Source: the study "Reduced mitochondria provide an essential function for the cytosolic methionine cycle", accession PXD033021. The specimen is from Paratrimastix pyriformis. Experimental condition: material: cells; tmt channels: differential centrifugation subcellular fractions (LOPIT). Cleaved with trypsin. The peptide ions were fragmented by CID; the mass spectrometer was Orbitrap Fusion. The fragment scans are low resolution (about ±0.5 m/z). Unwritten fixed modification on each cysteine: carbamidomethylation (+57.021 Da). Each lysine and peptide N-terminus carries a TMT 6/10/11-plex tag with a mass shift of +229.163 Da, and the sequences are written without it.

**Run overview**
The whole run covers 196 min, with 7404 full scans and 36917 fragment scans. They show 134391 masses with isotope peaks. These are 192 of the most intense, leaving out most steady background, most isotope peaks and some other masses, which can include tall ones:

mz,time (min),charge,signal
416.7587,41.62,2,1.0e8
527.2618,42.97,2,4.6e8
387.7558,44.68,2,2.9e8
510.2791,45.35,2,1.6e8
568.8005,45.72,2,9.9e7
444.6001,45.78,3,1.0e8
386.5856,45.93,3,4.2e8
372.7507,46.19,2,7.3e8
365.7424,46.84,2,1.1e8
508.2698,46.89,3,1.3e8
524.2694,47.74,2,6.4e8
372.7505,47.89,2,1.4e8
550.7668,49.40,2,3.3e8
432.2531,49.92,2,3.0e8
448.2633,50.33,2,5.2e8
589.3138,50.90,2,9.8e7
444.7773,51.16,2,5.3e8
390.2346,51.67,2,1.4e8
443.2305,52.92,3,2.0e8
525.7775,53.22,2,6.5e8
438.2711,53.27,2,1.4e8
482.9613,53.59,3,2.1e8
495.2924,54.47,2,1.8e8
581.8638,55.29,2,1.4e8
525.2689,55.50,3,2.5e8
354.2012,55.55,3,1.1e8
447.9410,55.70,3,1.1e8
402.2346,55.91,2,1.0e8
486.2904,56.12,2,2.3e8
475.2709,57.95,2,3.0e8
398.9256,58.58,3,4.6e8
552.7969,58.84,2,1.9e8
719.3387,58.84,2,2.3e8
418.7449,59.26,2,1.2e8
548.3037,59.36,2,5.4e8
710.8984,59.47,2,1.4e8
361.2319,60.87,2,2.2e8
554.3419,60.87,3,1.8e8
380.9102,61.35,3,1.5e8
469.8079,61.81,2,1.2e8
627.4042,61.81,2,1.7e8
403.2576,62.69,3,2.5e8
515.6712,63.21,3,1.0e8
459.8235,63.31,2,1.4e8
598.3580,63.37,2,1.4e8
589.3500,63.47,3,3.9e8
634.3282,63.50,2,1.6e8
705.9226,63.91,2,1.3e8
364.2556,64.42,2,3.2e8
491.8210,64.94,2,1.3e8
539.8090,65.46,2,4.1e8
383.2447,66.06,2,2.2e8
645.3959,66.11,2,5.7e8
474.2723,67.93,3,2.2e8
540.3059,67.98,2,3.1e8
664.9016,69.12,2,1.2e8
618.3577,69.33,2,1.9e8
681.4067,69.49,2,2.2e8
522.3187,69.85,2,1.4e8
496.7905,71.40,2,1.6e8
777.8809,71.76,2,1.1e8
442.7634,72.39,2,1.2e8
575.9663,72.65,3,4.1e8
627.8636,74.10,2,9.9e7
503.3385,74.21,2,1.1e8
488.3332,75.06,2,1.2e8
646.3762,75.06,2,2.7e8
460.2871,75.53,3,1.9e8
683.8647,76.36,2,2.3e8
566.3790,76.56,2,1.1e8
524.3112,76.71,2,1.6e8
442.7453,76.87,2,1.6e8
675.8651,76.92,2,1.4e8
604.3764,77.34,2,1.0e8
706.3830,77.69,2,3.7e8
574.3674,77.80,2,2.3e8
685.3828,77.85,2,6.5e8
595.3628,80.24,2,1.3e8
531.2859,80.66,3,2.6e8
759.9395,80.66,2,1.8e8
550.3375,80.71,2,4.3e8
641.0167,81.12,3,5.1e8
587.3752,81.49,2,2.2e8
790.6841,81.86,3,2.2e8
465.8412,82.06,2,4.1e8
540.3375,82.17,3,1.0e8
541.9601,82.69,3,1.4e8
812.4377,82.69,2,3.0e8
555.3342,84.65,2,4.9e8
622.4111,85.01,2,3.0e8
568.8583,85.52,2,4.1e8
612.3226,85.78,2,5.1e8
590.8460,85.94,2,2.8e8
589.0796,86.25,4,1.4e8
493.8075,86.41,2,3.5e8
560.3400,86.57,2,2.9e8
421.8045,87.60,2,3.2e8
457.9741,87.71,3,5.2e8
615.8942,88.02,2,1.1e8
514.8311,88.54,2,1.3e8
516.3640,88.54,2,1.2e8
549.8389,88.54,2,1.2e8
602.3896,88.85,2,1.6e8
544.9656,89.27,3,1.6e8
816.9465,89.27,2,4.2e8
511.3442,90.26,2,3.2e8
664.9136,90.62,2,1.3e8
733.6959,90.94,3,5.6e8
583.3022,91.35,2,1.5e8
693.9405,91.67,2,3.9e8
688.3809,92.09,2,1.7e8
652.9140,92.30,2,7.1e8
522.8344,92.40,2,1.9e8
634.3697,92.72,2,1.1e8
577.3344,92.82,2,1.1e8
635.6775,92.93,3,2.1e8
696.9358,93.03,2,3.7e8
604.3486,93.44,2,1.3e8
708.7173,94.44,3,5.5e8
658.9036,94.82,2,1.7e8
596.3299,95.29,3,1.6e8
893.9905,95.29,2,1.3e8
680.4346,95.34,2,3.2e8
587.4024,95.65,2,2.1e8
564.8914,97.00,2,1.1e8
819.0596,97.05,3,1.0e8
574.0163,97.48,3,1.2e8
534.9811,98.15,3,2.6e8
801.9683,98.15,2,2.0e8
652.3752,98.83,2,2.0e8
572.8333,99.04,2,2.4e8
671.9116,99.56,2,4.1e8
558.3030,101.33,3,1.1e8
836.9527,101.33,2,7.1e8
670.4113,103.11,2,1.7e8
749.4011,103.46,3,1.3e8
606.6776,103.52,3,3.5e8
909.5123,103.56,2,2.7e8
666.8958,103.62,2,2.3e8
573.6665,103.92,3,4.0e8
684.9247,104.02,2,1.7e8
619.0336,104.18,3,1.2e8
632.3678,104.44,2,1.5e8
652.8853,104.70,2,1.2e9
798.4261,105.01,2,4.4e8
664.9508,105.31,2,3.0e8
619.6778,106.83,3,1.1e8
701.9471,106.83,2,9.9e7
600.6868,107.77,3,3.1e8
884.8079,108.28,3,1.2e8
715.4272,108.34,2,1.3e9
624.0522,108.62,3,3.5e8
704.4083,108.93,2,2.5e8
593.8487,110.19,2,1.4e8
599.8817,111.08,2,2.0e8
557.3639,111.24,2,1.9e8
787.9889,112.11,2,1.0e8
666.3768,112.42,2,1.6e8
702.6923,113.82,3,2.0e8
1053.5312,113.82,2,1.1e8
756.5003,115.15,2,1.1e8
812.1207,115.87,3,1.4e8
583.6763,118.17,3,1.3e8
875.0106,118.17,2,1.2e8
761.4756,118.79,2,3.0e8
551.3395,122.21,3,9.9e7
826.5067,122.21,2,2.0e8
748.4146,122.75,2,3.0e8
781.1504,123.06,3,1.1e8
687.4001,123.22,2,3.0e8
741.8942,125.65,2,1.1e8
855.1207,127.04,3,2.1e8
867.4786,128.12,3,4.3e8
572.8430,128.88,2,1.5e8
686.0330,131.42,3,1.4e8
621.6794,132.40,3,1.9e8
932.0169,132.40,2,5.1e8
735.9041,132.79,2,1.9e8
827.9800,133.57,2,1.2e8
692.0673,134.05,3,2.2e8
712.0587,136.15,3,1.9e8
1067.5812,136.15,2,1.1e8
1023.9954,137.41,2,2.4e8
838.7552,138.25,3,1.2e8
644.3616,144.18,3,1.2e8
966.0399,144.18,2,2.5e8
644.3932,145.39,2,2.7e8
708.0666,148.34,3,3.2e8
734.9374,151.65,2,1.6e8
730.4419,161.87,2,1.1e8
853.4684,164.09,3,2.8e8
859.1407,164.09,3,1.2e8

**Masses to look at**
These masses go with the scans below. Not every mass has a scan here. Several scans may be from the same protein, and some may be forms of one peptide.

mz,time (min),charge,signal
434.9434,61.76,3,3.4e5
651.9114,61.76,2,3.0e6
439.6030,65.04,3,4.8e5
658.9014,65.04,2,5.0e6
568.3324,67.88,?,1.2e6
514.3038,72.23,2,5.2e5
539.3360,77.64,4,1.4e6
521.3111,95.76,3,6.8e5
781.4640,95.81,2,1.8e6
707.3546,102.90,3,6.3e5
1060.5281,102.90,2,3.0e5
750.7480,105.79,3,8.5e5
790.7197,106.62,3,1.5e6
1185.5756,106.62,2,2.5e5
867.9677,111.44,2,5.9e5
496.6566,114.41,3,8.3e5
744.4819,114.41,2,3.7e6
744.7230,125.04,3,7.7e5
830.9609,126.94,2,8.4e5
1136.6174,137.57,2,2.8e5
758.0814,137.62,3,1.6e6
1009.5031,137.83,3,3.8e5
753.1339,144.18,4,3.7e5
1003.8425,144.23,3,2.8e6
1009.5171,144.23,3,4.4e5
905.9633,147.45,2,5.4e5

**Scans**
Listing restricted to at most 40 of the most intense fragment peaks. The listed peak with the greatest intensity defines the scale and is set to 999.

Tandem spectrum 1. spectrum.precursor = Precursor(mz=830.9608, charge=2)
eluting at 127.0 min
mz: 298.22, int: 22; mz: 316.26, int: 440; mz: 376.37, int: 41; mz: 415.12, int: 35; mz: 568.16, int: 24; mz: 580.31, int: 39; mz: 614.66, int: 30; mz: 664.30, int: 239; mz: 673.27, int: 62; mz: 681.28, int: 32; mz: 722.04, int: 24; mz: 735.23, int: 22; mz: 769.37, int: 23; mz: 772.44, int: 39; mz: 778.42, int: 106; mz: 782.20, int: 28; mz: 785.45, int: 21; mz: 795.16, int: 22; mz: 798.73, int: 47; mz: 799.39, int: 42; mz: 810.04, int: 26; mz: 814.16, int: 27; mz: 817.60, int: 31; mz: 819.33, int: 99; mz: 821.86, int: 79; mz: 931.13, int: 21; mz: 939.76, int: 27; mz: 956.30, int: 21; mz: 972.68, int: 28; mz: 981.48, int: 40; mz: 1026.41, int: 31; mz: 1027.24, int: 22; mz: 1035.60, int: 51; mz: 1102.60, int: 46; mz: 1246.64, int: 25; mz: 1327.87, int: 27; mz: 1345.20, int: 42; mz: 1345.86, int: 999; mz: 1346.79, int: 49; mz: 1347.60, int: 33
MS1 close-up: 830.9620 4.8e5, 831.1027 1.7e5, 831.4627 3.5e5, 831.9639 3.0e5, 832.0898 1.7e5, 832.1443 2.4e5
Peptide matches:
* QPILGGGSYGSVPLS (confidence 0.99)
Assigned peaks: 316.26 is y3, 415.12 is y4, 681.28 is b4, 1102.60 is b9, 1246.64 is b11, 1345.86 is b12, 298.22 is y3-H2O, 664.30 is b4-NH3, 778.42 is b6-NH3, 1327.87 is b12-H2O, 1346.79 is b12 isotope

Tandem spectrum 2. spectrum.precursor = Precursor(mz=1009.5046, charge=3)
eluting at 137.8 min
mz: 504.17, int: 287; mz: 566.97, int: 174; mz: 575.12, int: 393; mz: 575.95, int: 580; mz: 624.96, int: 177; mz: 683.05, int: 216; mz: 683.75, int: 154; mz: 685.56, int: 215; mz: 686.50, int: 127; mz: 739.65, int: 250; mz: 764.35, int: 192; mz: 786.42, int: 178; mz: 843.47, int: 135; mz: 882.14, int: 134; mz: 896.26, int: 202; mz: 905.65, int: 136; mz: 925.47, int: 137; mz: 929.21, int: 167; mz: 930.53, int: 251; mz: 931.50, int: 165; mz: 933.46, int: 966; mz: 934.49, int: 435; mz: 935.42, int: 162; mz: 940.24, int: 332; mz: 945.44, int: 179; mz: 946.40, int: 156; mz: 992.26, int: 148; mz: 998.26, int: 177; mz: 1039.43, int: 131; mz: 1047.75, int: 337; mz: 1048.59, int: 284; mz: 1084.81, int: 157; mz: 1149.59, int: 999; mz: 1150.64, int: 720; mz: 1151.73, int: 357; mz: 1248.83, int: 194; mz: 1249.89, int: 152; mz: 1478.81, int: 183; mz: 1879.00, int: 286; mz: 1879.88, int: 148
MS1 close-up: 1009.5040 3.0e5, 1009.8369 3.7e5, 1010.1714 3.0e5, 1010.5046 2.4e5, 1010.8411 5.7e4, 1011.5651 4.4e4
Peptide matches:
* LQTLTM(+15.99)PGNYLN(+0.98)GEVPQCFITNNR (confidence 0.45)
* LQTLTM(+15.99)PGN(+0.98)YLNGEVPQCFITNNR (confidence 0.20)
Assigned peaks under the best match: 504.17 is y4, 764.35 is y6, 1149.59 is y9, 575.12 is y9 2+, 624.96 is y10 2+, 1047.75 is y18 2+, 786.42 is b5, 933.46 is b6, 683.05 is b10 2+, 930.53 is b15-H2O 2+, 934.49 is b6 isotope, 1150.64 is y9 isotope

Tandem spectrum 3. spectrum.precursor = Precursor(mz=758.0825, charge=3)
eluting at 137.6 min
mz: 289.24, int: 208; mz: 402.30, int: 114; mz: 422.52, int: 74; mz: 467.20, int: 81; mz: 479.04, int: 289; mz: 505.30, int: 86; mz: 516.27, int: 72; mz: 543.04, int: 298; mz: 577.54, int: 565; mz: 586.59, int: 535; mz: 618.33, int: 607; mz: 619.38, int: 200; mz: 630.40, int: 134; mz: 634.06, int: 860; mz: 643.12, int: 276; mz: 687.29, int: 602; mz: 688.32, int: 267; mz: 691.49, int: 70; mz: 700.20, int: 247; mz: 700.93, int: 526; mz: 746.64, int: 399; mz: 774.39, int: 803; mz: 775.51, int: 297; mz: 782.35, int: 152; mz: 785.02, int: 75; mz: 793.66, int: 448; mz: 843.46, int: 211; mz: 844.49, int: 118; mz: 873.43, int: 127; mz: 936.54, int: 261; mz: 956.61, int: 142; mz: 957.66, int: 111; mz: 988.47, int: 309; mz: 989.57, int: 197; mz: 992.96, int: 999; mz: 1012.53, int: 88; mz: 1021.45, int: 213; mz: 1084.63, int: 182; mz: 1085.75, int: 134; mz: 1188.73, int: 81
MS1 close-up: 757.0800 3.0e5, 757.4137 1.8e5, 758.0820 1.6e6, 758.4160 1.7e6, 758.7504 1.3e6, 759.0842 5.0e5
Peptide matches:
* FQLPQLQSLDVSGNNIGGR (confidence 0.99)
Assigned peaks: 289.24 is y3, 402.30 is y4, 516.27 is y5, 630.40 is y6, 687.29 is y7, 774.39 is y8, 873.43 is y9, 988.47 is y10, 1188.73 is y12, 505.30 is b2, 618.33 is b3, 843.46 is b5, 422.52 is b5 2+, 956.61 is b6, 1084.63 is b7, 643.12 is b9 2+, 793.66 is b12 2+, 992.96 is b16 2+, 1021.45 is b17 2+, 634.06 is b9-H2O 2+, 691.49 is b10-H2O 2+, 543.04 is b7 2+ or y11-NH3 2+, 1012.53 is b17-H2O 2+ or b17-NH3 2+, 619.38 is b3 isotope, 688.32 is y7 isotope, 775.51 is y8 isotope, 844.49 is b5 isotope, 957.66 is b6 isotope, 989.57 is y10 isotope, 1085.75 is b7 isotope

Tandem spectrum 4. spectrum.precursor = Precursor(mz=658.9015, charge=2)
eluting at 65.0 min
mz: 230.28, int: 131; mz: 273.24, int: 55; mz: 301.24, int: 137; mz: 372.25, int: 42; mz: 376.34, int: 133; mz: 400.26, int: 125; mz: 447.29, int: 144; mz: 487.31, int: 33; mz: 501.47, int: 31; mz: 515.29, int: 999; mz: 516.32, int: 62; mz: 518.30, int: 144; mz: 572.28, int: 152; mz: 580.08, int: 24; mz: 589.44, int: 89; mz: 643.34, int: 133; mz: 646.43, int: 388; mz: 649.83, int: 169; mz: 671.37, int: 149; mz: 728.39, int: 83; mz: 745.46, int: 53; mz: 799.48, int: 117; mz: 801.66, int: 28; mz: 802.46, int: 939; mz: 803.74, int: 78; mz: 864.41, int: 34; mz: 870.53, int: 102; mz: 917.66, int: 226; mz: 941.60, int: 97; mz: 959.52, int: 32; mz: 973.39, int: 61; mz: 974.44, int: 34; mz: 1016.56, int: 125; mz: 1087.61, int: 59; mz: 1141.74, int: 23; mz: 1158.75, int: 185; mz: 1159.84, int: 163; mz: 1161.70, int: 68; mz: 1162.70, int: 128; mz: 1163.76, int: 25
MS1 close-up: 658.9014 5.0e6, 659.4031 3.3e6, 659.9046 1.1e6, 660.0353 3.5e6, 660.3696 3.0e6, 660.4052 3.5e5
Peptide matches:
* AVDGVGAAAK (confidence 0.99)
Assigned peaks: 376.34 is y1, 447.29 is y2, 518.30 is y3, 589.44 is y4, 646.43 is y5, 745.46 is y6, 802.46 is y7, 917.66 is y8, 1016.56 is y9, 301.24 is b1, 400.26 is b2, 515.29 is b3, 572.28 is b4, 671.37 is b5, 728.39 is b6, 799.48 is b7, 870.53 is b8, 941.60 is b9, 273.24 is a1, 372.25 is a2, 487.31 is a3, 643.34 is a5, 649.83 is parent-H2O 2+, 516.32 is b3 isotope

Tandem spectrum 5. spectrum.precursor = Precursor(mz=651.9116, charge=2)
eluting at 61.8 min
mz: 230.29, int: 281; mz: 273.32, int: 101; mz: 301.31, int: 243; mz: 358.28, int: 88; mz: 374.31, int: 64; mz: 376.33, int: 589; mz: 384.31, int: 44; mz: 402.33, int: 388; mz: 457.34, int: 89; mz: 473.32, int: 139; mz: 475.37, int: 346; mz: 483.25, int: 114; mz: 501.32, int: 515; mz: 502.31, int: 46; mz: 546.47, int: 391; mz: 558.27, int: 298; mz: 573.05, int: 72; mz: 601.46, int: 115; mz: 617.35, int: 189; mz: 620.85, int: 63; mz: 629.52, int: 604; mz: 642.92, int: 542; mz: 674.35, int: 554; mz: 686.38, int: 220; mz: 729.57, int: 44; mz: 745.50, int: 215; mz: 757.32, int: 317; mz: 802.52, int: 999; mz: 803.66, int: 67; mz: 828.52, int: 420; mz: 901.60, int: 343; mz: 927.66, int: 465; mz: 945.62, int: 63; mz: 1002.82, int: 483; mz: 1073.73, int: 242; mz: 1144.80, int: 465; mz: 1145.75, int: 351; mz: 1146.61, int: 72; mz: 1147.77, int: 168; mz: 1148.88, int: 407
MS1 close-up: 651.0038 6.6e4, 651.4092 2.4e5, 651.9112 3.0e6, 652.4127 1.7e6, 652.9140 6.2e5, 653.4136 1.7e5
Peptide matches:
* ATVGAGAAVK (confidence 0.99)
Assigned peaks: 376.33 is y1, 475.37 is y2, 546.47 is y3, 617.35 is y4, 674.35 is y5, 745.50 is y6, 802.52 is y7, 901.60 is y8, 1002.82 is y9, 301.31 is b1, 402.33 is b2, 501.32 is b3, 558.27 is b4, 629.52 is b5, 686.38 is b6, 757.32 is b7, 828.52 is b8, 927.66 is b9, 358.28 is y1-H2O, 457.34 is y2-H2O, 384.31 is b2-H2O, 483.25 is b3-H2O, 273.32 is a1, 374.31 is a2, 473.32 is a3, 601.46 is a5, 729.57 is a7, 642.92 is parent-H2O 2+, 502.31 is b3 isotope, 803.66 is y7 isotope

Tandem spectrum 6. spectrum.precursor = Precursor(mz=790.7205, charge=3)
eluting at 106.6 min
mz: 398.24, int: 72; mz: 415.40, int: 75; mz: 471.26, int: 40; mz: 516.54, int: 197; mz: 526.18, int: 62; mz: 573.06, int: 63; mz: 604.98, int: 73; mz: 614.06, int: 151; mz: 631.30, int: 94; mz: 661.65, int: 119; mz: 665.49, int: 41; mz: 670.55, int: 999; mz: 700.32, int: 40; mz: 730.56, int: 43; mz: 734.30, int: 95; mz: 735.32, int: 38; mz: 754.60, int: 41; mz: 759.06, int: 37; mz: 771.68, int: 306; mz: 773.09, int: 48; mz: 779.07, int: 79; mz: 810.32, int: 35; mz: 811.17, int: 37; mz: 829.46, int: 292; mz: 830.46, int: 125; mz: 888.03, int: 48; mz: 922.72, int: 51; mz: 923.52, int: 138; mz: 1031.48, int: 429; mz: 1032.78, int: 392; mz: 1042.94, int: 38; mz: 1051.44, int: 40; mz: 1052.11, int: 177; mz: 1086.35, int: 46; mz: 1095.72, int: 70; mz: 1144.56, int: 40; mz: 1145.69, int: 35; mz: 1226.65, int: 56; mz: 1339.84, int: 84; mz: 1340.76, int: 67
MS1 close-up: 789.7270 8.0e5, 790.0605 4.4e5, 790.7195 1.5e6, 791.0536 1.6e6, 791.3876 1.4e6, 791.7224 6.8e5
Peptide matches:
* LQCPTPDGQLPTVHAPCSY (confidence 0.99)
Assigned peaks: 526.18 is y4, 734.30 is y6, 1031.48 is y9, 516.54 is y9 2+, 1144.56 is y10, 573.06 is y10 2+, 665.49 is y12 2+, 771.68 is y14 2+, 471.26 is b2, 631.30 is b3, 829.46 is b5, 1226.65 is b9, 614.06 is b9 2+, 1339.84 is b10, 670.55 is b10 2+, 604.98 is b9-H2O 2+, 661.65 is b10-H2O 2+, 735.32 is y6 isotope, 830.46 is b5 isotope, 1145.69 is y10 isotope, 1340.76 is b10 isotope

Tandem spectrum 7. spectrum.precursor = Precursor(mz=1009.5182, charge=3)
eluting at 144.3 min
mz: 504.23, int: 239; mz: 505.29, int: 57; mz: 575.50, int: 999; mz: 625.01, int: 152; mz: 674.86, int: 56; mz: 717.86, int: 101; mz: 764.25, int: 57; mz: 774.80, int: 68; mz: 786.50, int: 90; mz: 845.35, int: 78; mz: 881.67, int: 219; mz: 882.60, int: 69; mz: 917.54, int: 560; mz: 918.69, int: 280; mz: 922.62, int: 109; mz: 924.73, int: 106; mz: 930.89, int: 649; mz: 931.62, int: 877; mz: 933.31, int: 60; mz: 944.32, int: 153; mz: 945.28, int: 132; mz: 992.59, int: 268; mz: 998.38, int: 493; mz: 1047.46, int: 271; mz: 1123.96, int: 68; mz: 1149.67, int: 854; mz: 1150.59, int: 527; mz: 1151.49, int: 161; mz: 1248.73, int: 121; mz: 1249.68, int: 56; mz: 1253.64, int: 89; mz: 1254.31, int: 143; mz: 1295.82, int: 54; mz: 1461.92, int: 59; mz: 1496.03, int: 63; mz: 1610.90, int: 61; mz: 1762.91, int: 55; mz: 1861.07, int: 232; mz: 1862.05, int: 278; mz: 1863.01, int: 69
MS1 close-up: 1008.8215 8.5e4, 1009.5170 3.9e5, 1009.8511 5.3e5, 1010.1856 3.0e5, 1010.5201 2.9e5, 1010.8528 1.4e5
Peptide matches:
* LQTLTM(+15.99)PGNYLNGEVPQCFITNNR via the M+1 peak (confidence 0.50)
* LQTLTM(+15.99)PGNYLN(+0.98)GEVPQCFITNNR (confidence 0.20)
* LQTLTM(+15.99)PGN(+0.98)YLNGEVPQCFITNNR (confidence 0.10)
Assigned peaks under the best match: 504.23 is y4, 924.73 is y7, 1149.67 is y9, 575.50 is y9 2+, 1248.73 is y10, 625.01 is y10 2+, 717.86 is y12 2+, 774.80 is y13 2+, 998.38 is y17 2+, 1047.46 is y18 2+, 786.50 is b5, 505.29 is y4 isotope, 1150.59 is y9 isotope, 1249.68 is y10 isotope

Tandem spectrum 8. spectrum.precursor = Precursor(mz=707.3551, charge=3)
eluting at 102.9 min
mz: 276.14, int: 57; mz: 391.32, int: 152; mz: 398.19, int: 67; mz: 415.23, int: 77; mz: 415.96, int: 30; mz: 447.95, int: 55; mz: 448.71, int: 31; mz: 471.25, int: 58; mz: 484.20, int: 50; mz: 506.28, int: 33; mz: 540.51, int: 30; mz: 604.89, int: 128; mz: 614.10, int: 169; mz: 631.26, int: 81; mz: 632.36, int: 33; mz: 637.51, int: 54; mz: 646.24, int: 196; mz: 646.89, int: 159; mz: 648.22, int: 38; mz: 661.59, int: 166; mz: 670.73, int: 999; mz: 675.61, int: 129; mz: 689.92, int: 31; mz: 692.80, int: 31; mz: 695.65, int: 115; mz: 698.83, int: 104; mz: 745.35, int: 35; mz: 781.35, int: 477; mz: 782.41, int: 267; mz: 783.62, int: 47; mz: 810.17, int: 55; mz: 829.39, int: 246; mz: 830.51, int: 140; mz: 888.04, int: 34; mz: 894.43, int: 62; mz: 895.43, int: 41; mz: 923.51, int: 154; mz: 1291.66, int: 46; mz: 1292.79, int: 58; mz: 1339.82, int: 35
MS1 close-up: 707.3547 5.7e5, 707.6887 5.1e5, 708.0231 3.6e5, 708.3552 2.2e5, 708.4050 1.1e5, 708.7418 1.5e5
Against scan 6, the neutral mass is about 250.10 Da lighter. The peaks in common include scan 6's b2, b3, b5, b9 2+, b10 and b10 2+. Shifted by that mass, divided by the ion's charge: that scan's y4 to 276.14 (y2 here), y6 to 484.20 (y4 here), y9 to 781.35 (y7 here), y9 2+ to 391.32 (y7 2+ here), y10 to 894.43 (y8 here).
Peptide matches:
* LQCPTPDGQLPTVHAPC (confidence 0.99)
Assigned peaks: 276.14 is y2, 484.20 is y4, 781.35 is y7, 391.32 is y7 2+, 894.43 is y8, 447.95 is y8 2+, 1291.66 is y12, 646.24 is y12 2+, 745.35 is y14 2+, 471.25 is b2, 631.26 is b3, 829.39 is b5, 415.23 is b5 2+, 614.10 is b9 2+, 1339.82 is b10, 670.73 is b10 2+, 604.89 is b9-H2O 2+, 661.59 is b10-H2O 2+, 632.36 is b3 isotope, 782.41 is y7 isotope, 830.51 is b5 isotope, 895.43 is y8 isotope

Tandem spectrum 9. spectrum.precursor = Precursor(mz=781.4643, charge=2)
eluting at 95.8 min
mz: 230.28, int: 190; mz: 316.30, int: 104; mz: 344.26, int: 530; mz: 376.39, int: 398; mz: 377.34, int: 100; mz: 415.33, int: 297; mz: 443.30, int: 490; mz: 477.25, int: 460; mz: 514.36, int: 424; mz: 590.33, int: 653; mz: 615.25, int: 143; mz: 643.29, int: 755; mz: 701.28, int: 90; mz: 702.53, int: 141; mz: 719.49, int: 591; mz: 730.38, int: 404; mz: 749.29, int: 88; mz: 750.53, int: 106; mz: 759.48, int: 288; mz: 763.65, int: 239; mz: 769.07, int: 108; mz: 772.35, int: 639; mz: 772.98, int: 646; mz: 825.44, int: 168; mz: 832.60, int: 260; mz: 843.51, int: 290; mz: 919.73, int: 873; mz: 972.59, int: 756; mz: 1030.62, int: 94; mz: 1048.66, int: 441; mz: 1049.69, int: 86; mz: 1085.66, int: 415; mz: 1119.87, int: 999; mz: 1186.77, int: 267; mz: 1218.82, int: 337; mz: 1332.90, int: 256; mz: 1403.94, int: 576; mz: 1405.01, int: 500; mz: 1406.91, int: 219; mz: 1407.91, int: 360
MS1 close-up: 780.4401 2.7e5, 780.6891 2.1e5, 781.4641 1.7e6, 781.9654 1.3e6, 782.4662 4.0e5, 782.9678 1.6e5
Peptide matches:
* NVAESIELTK (confidence 0.99)
Assigned peaks: 376.39 is y1, 477.25 is y2, 590.33 is y3, 719.49 is y4, 832.60 is y5, 919.73 is y6, 1048.66 is y7, 1119.87 is y8, 1218.82 is y9, 344.26 is b1, 443.30 is b2, 514.36 is b3, 643.29 is b4, 730.38 is b5, 843.51 is b6, 972.59 is b7, 1085.66 is b8, 1186.77 is b9, 1030.62 is y7-H2O, 825.44 is b6-H2O, 316.30 is a1, 415.33 is a2, 702.53 is y4-NH3 or a5, 772.35 is parent-H2O 2+, 377.34 is y1 isotope, 1049.69 is y7 isotope

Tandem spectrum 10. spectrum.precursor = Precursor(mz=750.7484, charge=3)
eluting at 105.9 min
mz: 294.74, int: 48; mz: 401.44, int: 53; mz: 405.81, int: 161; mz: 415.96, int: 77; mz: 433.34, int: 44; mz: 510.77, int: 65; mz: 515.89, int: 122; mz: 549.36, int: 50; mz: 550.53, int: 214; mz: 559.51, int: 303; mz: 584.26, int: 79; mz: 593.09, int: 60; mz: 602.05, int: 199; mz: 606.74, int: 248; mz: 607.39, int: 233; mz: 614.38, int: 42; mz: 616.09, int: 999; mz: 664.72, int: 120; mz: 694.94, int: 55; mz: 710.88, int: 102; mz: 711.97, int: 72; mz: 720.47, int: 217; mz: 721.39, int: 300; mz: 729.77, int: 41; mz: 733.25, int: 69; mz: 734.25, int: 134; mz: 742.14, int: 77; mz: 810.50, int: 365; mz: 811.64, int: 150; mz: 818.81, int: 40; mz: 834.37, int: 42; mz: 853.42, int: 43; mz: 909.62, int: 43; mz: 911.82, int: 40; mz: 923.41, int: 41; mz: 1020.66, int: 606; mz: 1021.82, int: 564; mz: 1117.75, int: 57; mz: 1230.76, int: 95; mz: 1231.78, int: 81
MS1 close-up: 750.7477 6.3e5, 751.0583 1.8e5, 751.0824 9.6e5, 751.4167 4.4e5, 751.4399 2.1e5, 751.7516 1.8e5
Peptide matches:
* RSDLEAESLPLPEAQLPR (confidence 0.90)
Assigned peaks: 584.26 is y5, 810.50 is y7, 405.81 is y7 2+, 923.41 is y8, 1020.66 is y9, 510.77 is y9 2+, 710.88 is y13 2+, 294.74 is b3 2+, 415.96 is b5 2+, 515.89 is b7 2+, 1117.75 is b8, 559.51 is b8 2+, 1230.76 is b9, 616.09 is b9 2+, 664.72 is b10 2+, 721.39 is b11 2+, 834.37 is b13 2+, 602.05 is y11-H2O 2+, 550.53 is b8-H2O 2+, 606.74 is b9-H2O 2+, 811.64 is y7 isotope, 1231.78 is b9 isotope

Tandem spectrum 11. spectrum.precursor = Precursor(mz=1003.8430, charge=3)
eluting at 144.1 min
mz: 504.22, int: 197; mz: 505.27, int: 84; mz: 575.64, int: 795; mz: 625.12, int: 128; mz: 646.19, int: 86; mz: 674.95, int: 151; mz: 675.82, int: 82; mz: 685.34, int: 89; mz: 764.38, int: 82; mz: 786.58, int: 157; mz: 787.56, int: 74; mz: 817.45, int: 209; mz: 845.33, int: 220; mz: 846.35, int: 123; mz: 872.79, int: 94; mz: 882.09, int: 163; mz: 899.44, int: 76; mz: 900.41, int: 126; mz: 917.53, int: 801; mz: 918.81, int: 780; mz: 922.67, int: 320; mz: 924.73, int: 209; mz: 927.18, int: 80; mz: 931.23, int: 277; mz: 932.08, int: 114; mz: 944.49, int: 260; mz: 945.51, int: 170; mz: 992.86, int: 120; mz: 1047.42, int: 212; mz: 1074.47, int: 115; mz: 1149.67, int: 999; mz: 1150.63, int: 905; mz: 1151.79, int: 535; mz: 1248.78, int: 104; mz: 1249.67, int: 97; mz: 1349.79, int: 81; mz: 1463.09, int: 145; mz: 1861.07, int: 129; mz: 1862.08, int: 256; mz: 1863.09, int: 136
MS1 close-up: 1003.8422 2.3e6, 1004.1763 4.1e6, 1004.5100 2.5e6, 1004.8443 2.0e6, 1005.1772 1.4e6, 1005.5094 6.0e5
Peptide matches:
* LQTLTMPGNYLNGEVPQCFITNNR (confidence 0.90)
Assigned peaks: 504.22 is y4, 764.38 is y6, 924.73 is y7, 1149.67 is y9, 575.64 is y9 2+, 1248.78 is y10, 625.12 is y10 2+, 1047.42 is y18 2+, 685.34 is b4, 786.58 is b5, 917.53 is b6, 674.95 is b10 2+, 1861.07 is b15, 931.23 is b15 2+, 899.44 is b6-H2O, 872.79 is b14-H2O 2+, 505.27 is y4 isotope, 787.56 is b5 isotope, 1150.63 is y9 isotope, 1249.67 is y10 isotope

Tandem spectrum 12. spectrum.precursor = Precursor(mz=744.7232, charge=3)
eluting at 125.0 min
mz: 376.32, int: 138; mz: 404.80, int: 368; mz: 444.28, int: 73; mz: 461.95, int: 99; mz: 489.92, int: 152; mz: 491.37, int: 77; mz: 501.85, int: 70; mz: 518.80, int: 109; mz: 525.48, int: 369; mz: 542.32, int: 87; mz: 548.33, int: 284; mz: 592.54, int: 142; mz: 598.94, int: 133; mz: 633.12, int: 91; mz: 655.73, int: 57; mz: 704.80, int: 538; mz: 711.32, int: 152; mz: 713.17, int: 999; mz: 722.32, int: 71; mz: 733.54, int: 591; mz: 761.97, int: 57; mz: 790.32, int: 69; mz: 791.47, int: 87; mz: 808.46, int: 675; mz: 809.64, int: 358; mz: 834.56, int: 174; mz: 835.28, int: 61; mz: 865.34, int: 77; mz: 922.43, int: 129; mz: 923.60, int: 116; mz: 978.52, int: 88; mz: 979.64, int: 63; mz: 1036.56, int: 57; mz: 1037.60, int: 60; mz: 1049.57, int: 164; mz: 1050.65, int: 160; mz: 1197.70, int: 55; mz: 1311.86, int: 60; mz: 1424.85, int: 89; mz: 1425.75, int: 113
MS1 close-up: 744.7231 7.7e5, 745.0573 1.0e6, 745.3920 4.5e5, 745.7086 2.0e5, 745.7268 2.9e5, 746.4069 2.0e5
Peptide matches:
* NVVYCLAFNNPYGDK (confidence 0.99)
Assigned peaks: 376.32 is y1, 491.37 is y2, 548.33 is y3, 711.32 is y4, 808.46 is y5, 404.80 is y5 2+, 922.43 is y6, 461.95 is y6 2+, 1036.56 is y7, 518.80 is y7 2+, 592.54 is y8 2+, 542.32 is b3, 865.34 is b5, 978.52 is b6, 489.92 is b6 2+, 1049.57 is b7, 525.48 is b7 2+, 598.94 is b8 2+, 655.73 is b9 2+, 1424.85 is b10, 713.17 is b10 2+, 790.32 is y5-H2O, 791.47 is y5-NH3, 809.64 is y5 isotope, 979.64 is b6 isotope

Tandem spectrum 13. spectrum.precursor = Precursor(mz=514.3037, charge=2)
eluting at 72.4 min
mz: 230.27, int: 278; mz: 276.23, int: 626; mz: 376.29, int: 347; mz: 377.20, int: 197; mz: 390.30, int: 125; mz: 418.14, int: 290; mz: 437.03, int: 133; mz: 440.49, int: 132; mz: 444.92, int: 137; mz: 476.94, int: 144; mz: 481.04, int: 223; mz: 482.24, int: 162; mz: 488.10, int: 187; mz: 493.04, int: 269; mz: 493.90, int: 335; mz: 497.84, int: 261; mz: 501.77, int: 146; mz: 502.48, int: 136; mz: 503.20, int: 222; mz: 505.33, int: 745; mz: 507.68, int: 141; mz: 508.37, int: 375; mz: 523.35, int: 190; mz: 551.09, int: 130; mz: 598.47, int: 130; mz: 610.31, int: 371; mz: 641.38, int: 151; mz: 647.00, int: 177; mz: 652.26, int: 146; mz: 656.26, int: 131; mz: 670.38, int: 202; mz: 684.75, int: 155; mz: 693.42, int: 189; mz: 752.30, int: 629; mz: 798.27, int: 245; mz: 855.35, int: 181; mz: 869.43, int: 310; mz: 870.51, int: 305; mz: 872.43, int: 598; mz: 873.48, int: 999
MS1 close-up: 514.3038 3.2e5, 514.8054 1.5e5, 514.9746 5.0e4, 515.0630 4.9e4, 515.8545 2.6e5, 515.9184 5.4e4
Peptide matches: none found

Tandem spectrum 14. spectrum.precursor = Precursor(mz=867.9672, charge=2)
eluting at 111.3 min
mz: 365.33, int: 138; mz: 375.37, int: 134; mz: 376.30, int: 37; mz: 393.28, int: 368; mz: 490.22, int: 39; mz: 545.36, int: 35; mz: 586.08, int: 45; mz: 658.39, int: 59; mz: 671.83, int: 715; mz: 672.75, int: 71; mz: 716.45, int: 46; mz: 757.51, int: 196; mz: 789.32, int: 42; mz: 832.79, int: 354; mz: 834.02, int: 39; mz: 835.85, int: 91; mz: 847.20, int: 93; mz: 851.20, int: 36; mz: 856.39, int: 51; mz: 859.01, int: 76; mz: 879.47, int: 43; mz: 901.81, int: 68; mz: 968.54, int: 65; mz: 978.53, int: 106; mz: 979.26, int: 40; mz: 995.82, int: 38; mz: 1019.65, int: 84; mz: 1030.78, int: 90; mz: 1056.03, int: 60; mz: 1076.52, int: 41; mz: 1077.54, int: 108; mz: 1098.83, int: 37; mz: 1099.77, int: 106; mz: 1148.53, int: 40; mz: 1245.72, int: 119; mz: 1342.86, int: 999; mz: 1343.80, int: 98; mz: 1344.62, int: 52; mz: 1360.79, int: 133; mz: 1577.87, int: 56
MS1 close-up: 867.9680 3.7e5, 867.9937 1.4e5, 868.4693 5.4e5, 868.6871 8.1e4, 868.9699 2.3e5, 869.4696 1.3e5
Peptide matches:
* YPPEYVPAVDLSR (confidence 0.99)
Assigned peaks: 375.37 is y3, 757.51 is y7, 1019.65 is y9, 1148.53 is y10, 1342.86 is y12, 671.83 is y12 2+, 393.28 is b1, 716.45 is b4, 879.47 is b5, 978.53 is b6, 1360.79 is b10, 365.33 is a1, 1245.72 is y11 or b9, 859.01 is parent-H2O 2+, 376.30 is y3 isotope, 1343.80 is y12 isotope

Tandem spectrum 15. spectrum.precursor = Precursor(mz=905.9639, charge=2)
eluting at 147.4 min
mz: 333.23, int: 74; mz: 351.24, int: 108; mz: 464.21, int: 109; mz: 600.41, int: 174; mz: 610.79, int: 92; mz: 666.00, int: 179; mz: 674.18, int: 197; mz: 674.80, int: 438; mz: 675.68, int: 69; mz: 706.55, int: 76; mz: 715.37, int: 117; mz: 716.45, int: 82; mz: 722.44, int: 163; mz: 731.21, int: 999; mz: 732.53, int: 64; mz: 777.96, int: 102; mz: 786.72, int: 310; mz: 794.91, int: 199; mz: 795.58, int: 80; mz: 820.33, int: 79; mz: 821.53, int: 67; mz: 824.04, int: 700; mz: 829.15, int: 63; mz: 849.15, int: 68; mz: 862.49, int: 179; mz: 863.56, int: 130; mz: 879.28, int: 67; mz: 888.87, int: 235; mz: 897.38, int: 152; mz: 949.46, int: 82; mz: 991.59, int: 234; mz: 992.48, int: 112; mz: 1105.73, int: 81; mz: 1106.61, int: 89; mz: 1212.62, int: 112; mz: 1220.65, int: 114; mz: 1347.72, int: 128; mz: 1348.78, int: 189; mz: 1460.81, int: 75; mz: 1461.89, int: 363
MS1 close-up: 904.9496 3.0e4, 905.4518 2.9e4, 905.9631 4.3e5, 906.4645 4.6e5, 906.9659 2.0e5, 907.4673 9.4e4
Peptide matches:
* LASVDFENNQLQGF (confidence 0.99)
Assigned peaks: 351.24 is y3, 464.21 is y4, 706.55 is y6, 820.33 is y7, 949.46 is y8, 600.41 is b4, 715.37 is b5, 862.49 is b6, 991.59 is b7, 1105.73 is b8, 1347.72 is b10, 1460.81 is b11, 333.23 is y3-H2O, 992.48 is b7 isotope

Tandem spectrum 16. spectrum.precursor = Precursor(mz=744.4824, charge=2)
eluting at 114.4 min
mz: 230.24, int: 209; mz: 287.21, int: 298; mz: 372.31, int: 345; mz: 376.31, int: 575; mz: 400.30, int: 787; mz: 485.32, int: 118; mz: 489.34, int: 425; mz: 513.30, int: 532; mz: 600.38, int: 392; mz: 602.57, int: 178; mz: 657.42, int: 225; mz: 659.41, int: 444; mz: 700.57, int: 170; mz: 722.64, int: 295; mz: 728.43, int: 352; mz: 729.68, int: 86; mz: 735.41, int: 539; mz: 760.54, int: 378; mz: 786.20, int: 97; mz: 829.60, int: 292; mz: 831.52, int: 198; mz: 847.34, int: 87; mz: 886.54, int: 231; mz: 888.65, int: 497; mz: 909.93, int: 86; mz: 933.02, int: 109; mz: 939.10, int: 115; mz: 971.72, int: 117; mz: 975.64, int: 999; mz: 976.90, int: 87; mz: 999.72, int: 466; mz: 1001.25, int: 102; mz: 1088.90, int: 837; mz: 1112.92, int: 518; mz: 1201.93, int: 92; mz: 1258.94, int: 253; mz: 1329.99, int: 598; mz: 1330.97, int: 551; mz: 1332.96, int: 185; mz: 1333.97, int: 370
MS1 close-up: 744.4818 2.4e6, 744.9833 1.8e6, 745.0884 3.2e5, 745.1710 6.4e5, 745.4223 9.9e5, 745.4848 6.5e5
Peptide matches:
* GIISGATGLLK (confidence 0.99)
Assigned peaks: 376.31 is y1, 489.34 is y2, 602.57 is y3, 659.41 is y4, 760.54 is y5, 831.52 is y6, 888.65 is y7, 975.64 is y8, 1088.90 is y9, 1201.93 is y10, 287.21 is b1, 400.30 is b2, 513.30 is b3, 600.38 is b4, 657.42 is b5, 728.43 is b6, 829.60 is b7, 886.54 is b8, 999.72 is b9, 372.31 is a2, 485.32 is a3, 735.41 is parent-H2O 2+

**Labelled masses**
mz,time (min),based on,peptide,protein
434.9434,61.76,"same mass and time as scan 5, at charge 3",ATVGAGAAVK,Uncharacterized protein (A0ABQ8UII7)
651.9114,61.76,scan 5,ATVGAGAAVK,Uncharacterized protein (A0ABQ8UII7)
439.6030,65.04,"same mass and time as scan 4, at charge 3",AVDGVGAAAK,Uncharacterized protein (A0ABQ8UII7)
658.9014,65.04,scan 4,AVDGVGAAAK,Uncharacterized protein (A0ABQ8UII7)
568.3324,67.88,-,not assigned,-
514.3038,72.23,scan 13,not assigned,-
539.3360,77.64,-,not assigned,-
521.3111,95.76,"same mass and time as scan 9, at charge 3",NVAESIELTK,Uncharacterized protein (A0ABQ8U614)
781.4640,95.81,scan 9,NVAESIELTK,Uncharacterized protein (A0ABQ8U614)
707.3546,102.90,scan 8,LQCPTPDGQLPTVHAPC,Leucine rich repeat domain protein (A0ABQ8V017)
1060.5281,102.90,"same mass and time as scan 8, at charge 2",LQCPTPDGQLPTVHAPC,Leucine rich repeat domain protein (A0ABQ8V017)
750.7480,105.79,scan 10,RSDLEAESLPLPEAQLPR,Uncharacterized protein (A0ABQ8U614)
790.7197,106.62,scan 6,LQCPTPDGQLPTVHAPCSY,Leucine rich repeat domain protein (A0ABQ8V017)
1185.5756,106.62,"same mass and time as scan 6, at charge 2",LQCPTPDGQLPTVHAPCSY,Leucine rich repeat domain protein (A0ABQ8V017)
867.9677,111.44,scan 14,YPPEYVPAVDLSR,Uncharacterized protein (A0ABQ8U614)
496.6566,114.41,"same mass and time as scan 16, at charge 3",GIISGATGLLK,Uncharacterized protein (A0ABQ8UII7)
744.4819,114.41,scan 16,GIISGATGLLK,Uncharacterized protein (A0ABQ8UII7)
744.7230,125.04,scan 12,NVVYCLAFNNPYGDK,Dynein assembly factor with WDR repeat domains 1 (A0ABQ8UNJ3)
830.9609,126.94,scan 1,QPILGGGSYGSVPLS,Leucine rich repeat domain protein (A0ABQ8V017)
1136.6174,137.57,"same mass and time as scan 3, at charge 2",FQLPQLQSLDVSGNNIGGR,Leucine rich repeat domain protein (A0ABQ8V017)
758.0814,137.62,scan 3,FQLPQLQSLDVSGNNIGGR,Leucine rich repeat domain protein (A0ABQ8V017)
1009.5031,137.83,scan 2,LQTLTM(+15.99)PGNYLN(+0.98)GEVPQCFITNNR (only a guess),"Leucine rich repeat domain protein (A0ABQ8V017), if the peptide is right"
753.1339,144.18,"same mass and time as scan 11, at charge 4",LQTLTMPGNYLNGEVPQCFITNNR,Leucine rich repeat domain protein (A0ABQ8V017)
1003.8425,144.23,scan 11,LQTLTMPGNYLNGEVPQCFITNNR,Leucine rich repeat domain protein (A0ABQ8V017)
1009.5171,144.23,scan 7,LQTLTM(+15.99)PGNYLNGEVPQCFITNNR via the M+1 peak (only a guess),"Leucine rich repeat domain protein (A0ABQ8V017), if the peptide is right"
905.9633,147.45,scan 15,LASVDFENNQLQGF,Leucine rich repeat domain protein (A0ABQ8V017)

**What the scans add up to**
- Scans 1, 3, 6, 8, 11 and 15: 6 peptides of Leucine rich repeat domain protein (PAPYR_1055, A0ABQ8V017). These scans cover residues 115-152, 157-175, 238-256 and 398-412 of its 412 residues. Scans 2 and 7 may belong here too.
- Scans 4, 5 and 16: 3 peptides of Uncharacterized protein (PAPYR_5092, A0ABQ8UII7). These scans cover residues 118-128, 145-154 and 218-227 of its 286 residues.
- Scans 9, 10 and 14: 3 peptides of Uncharacterized protein (PAPYR_10404, A0ABQ8U614). These scans cover residues 410-427, 440-449 and 539-551 of its 579 residues.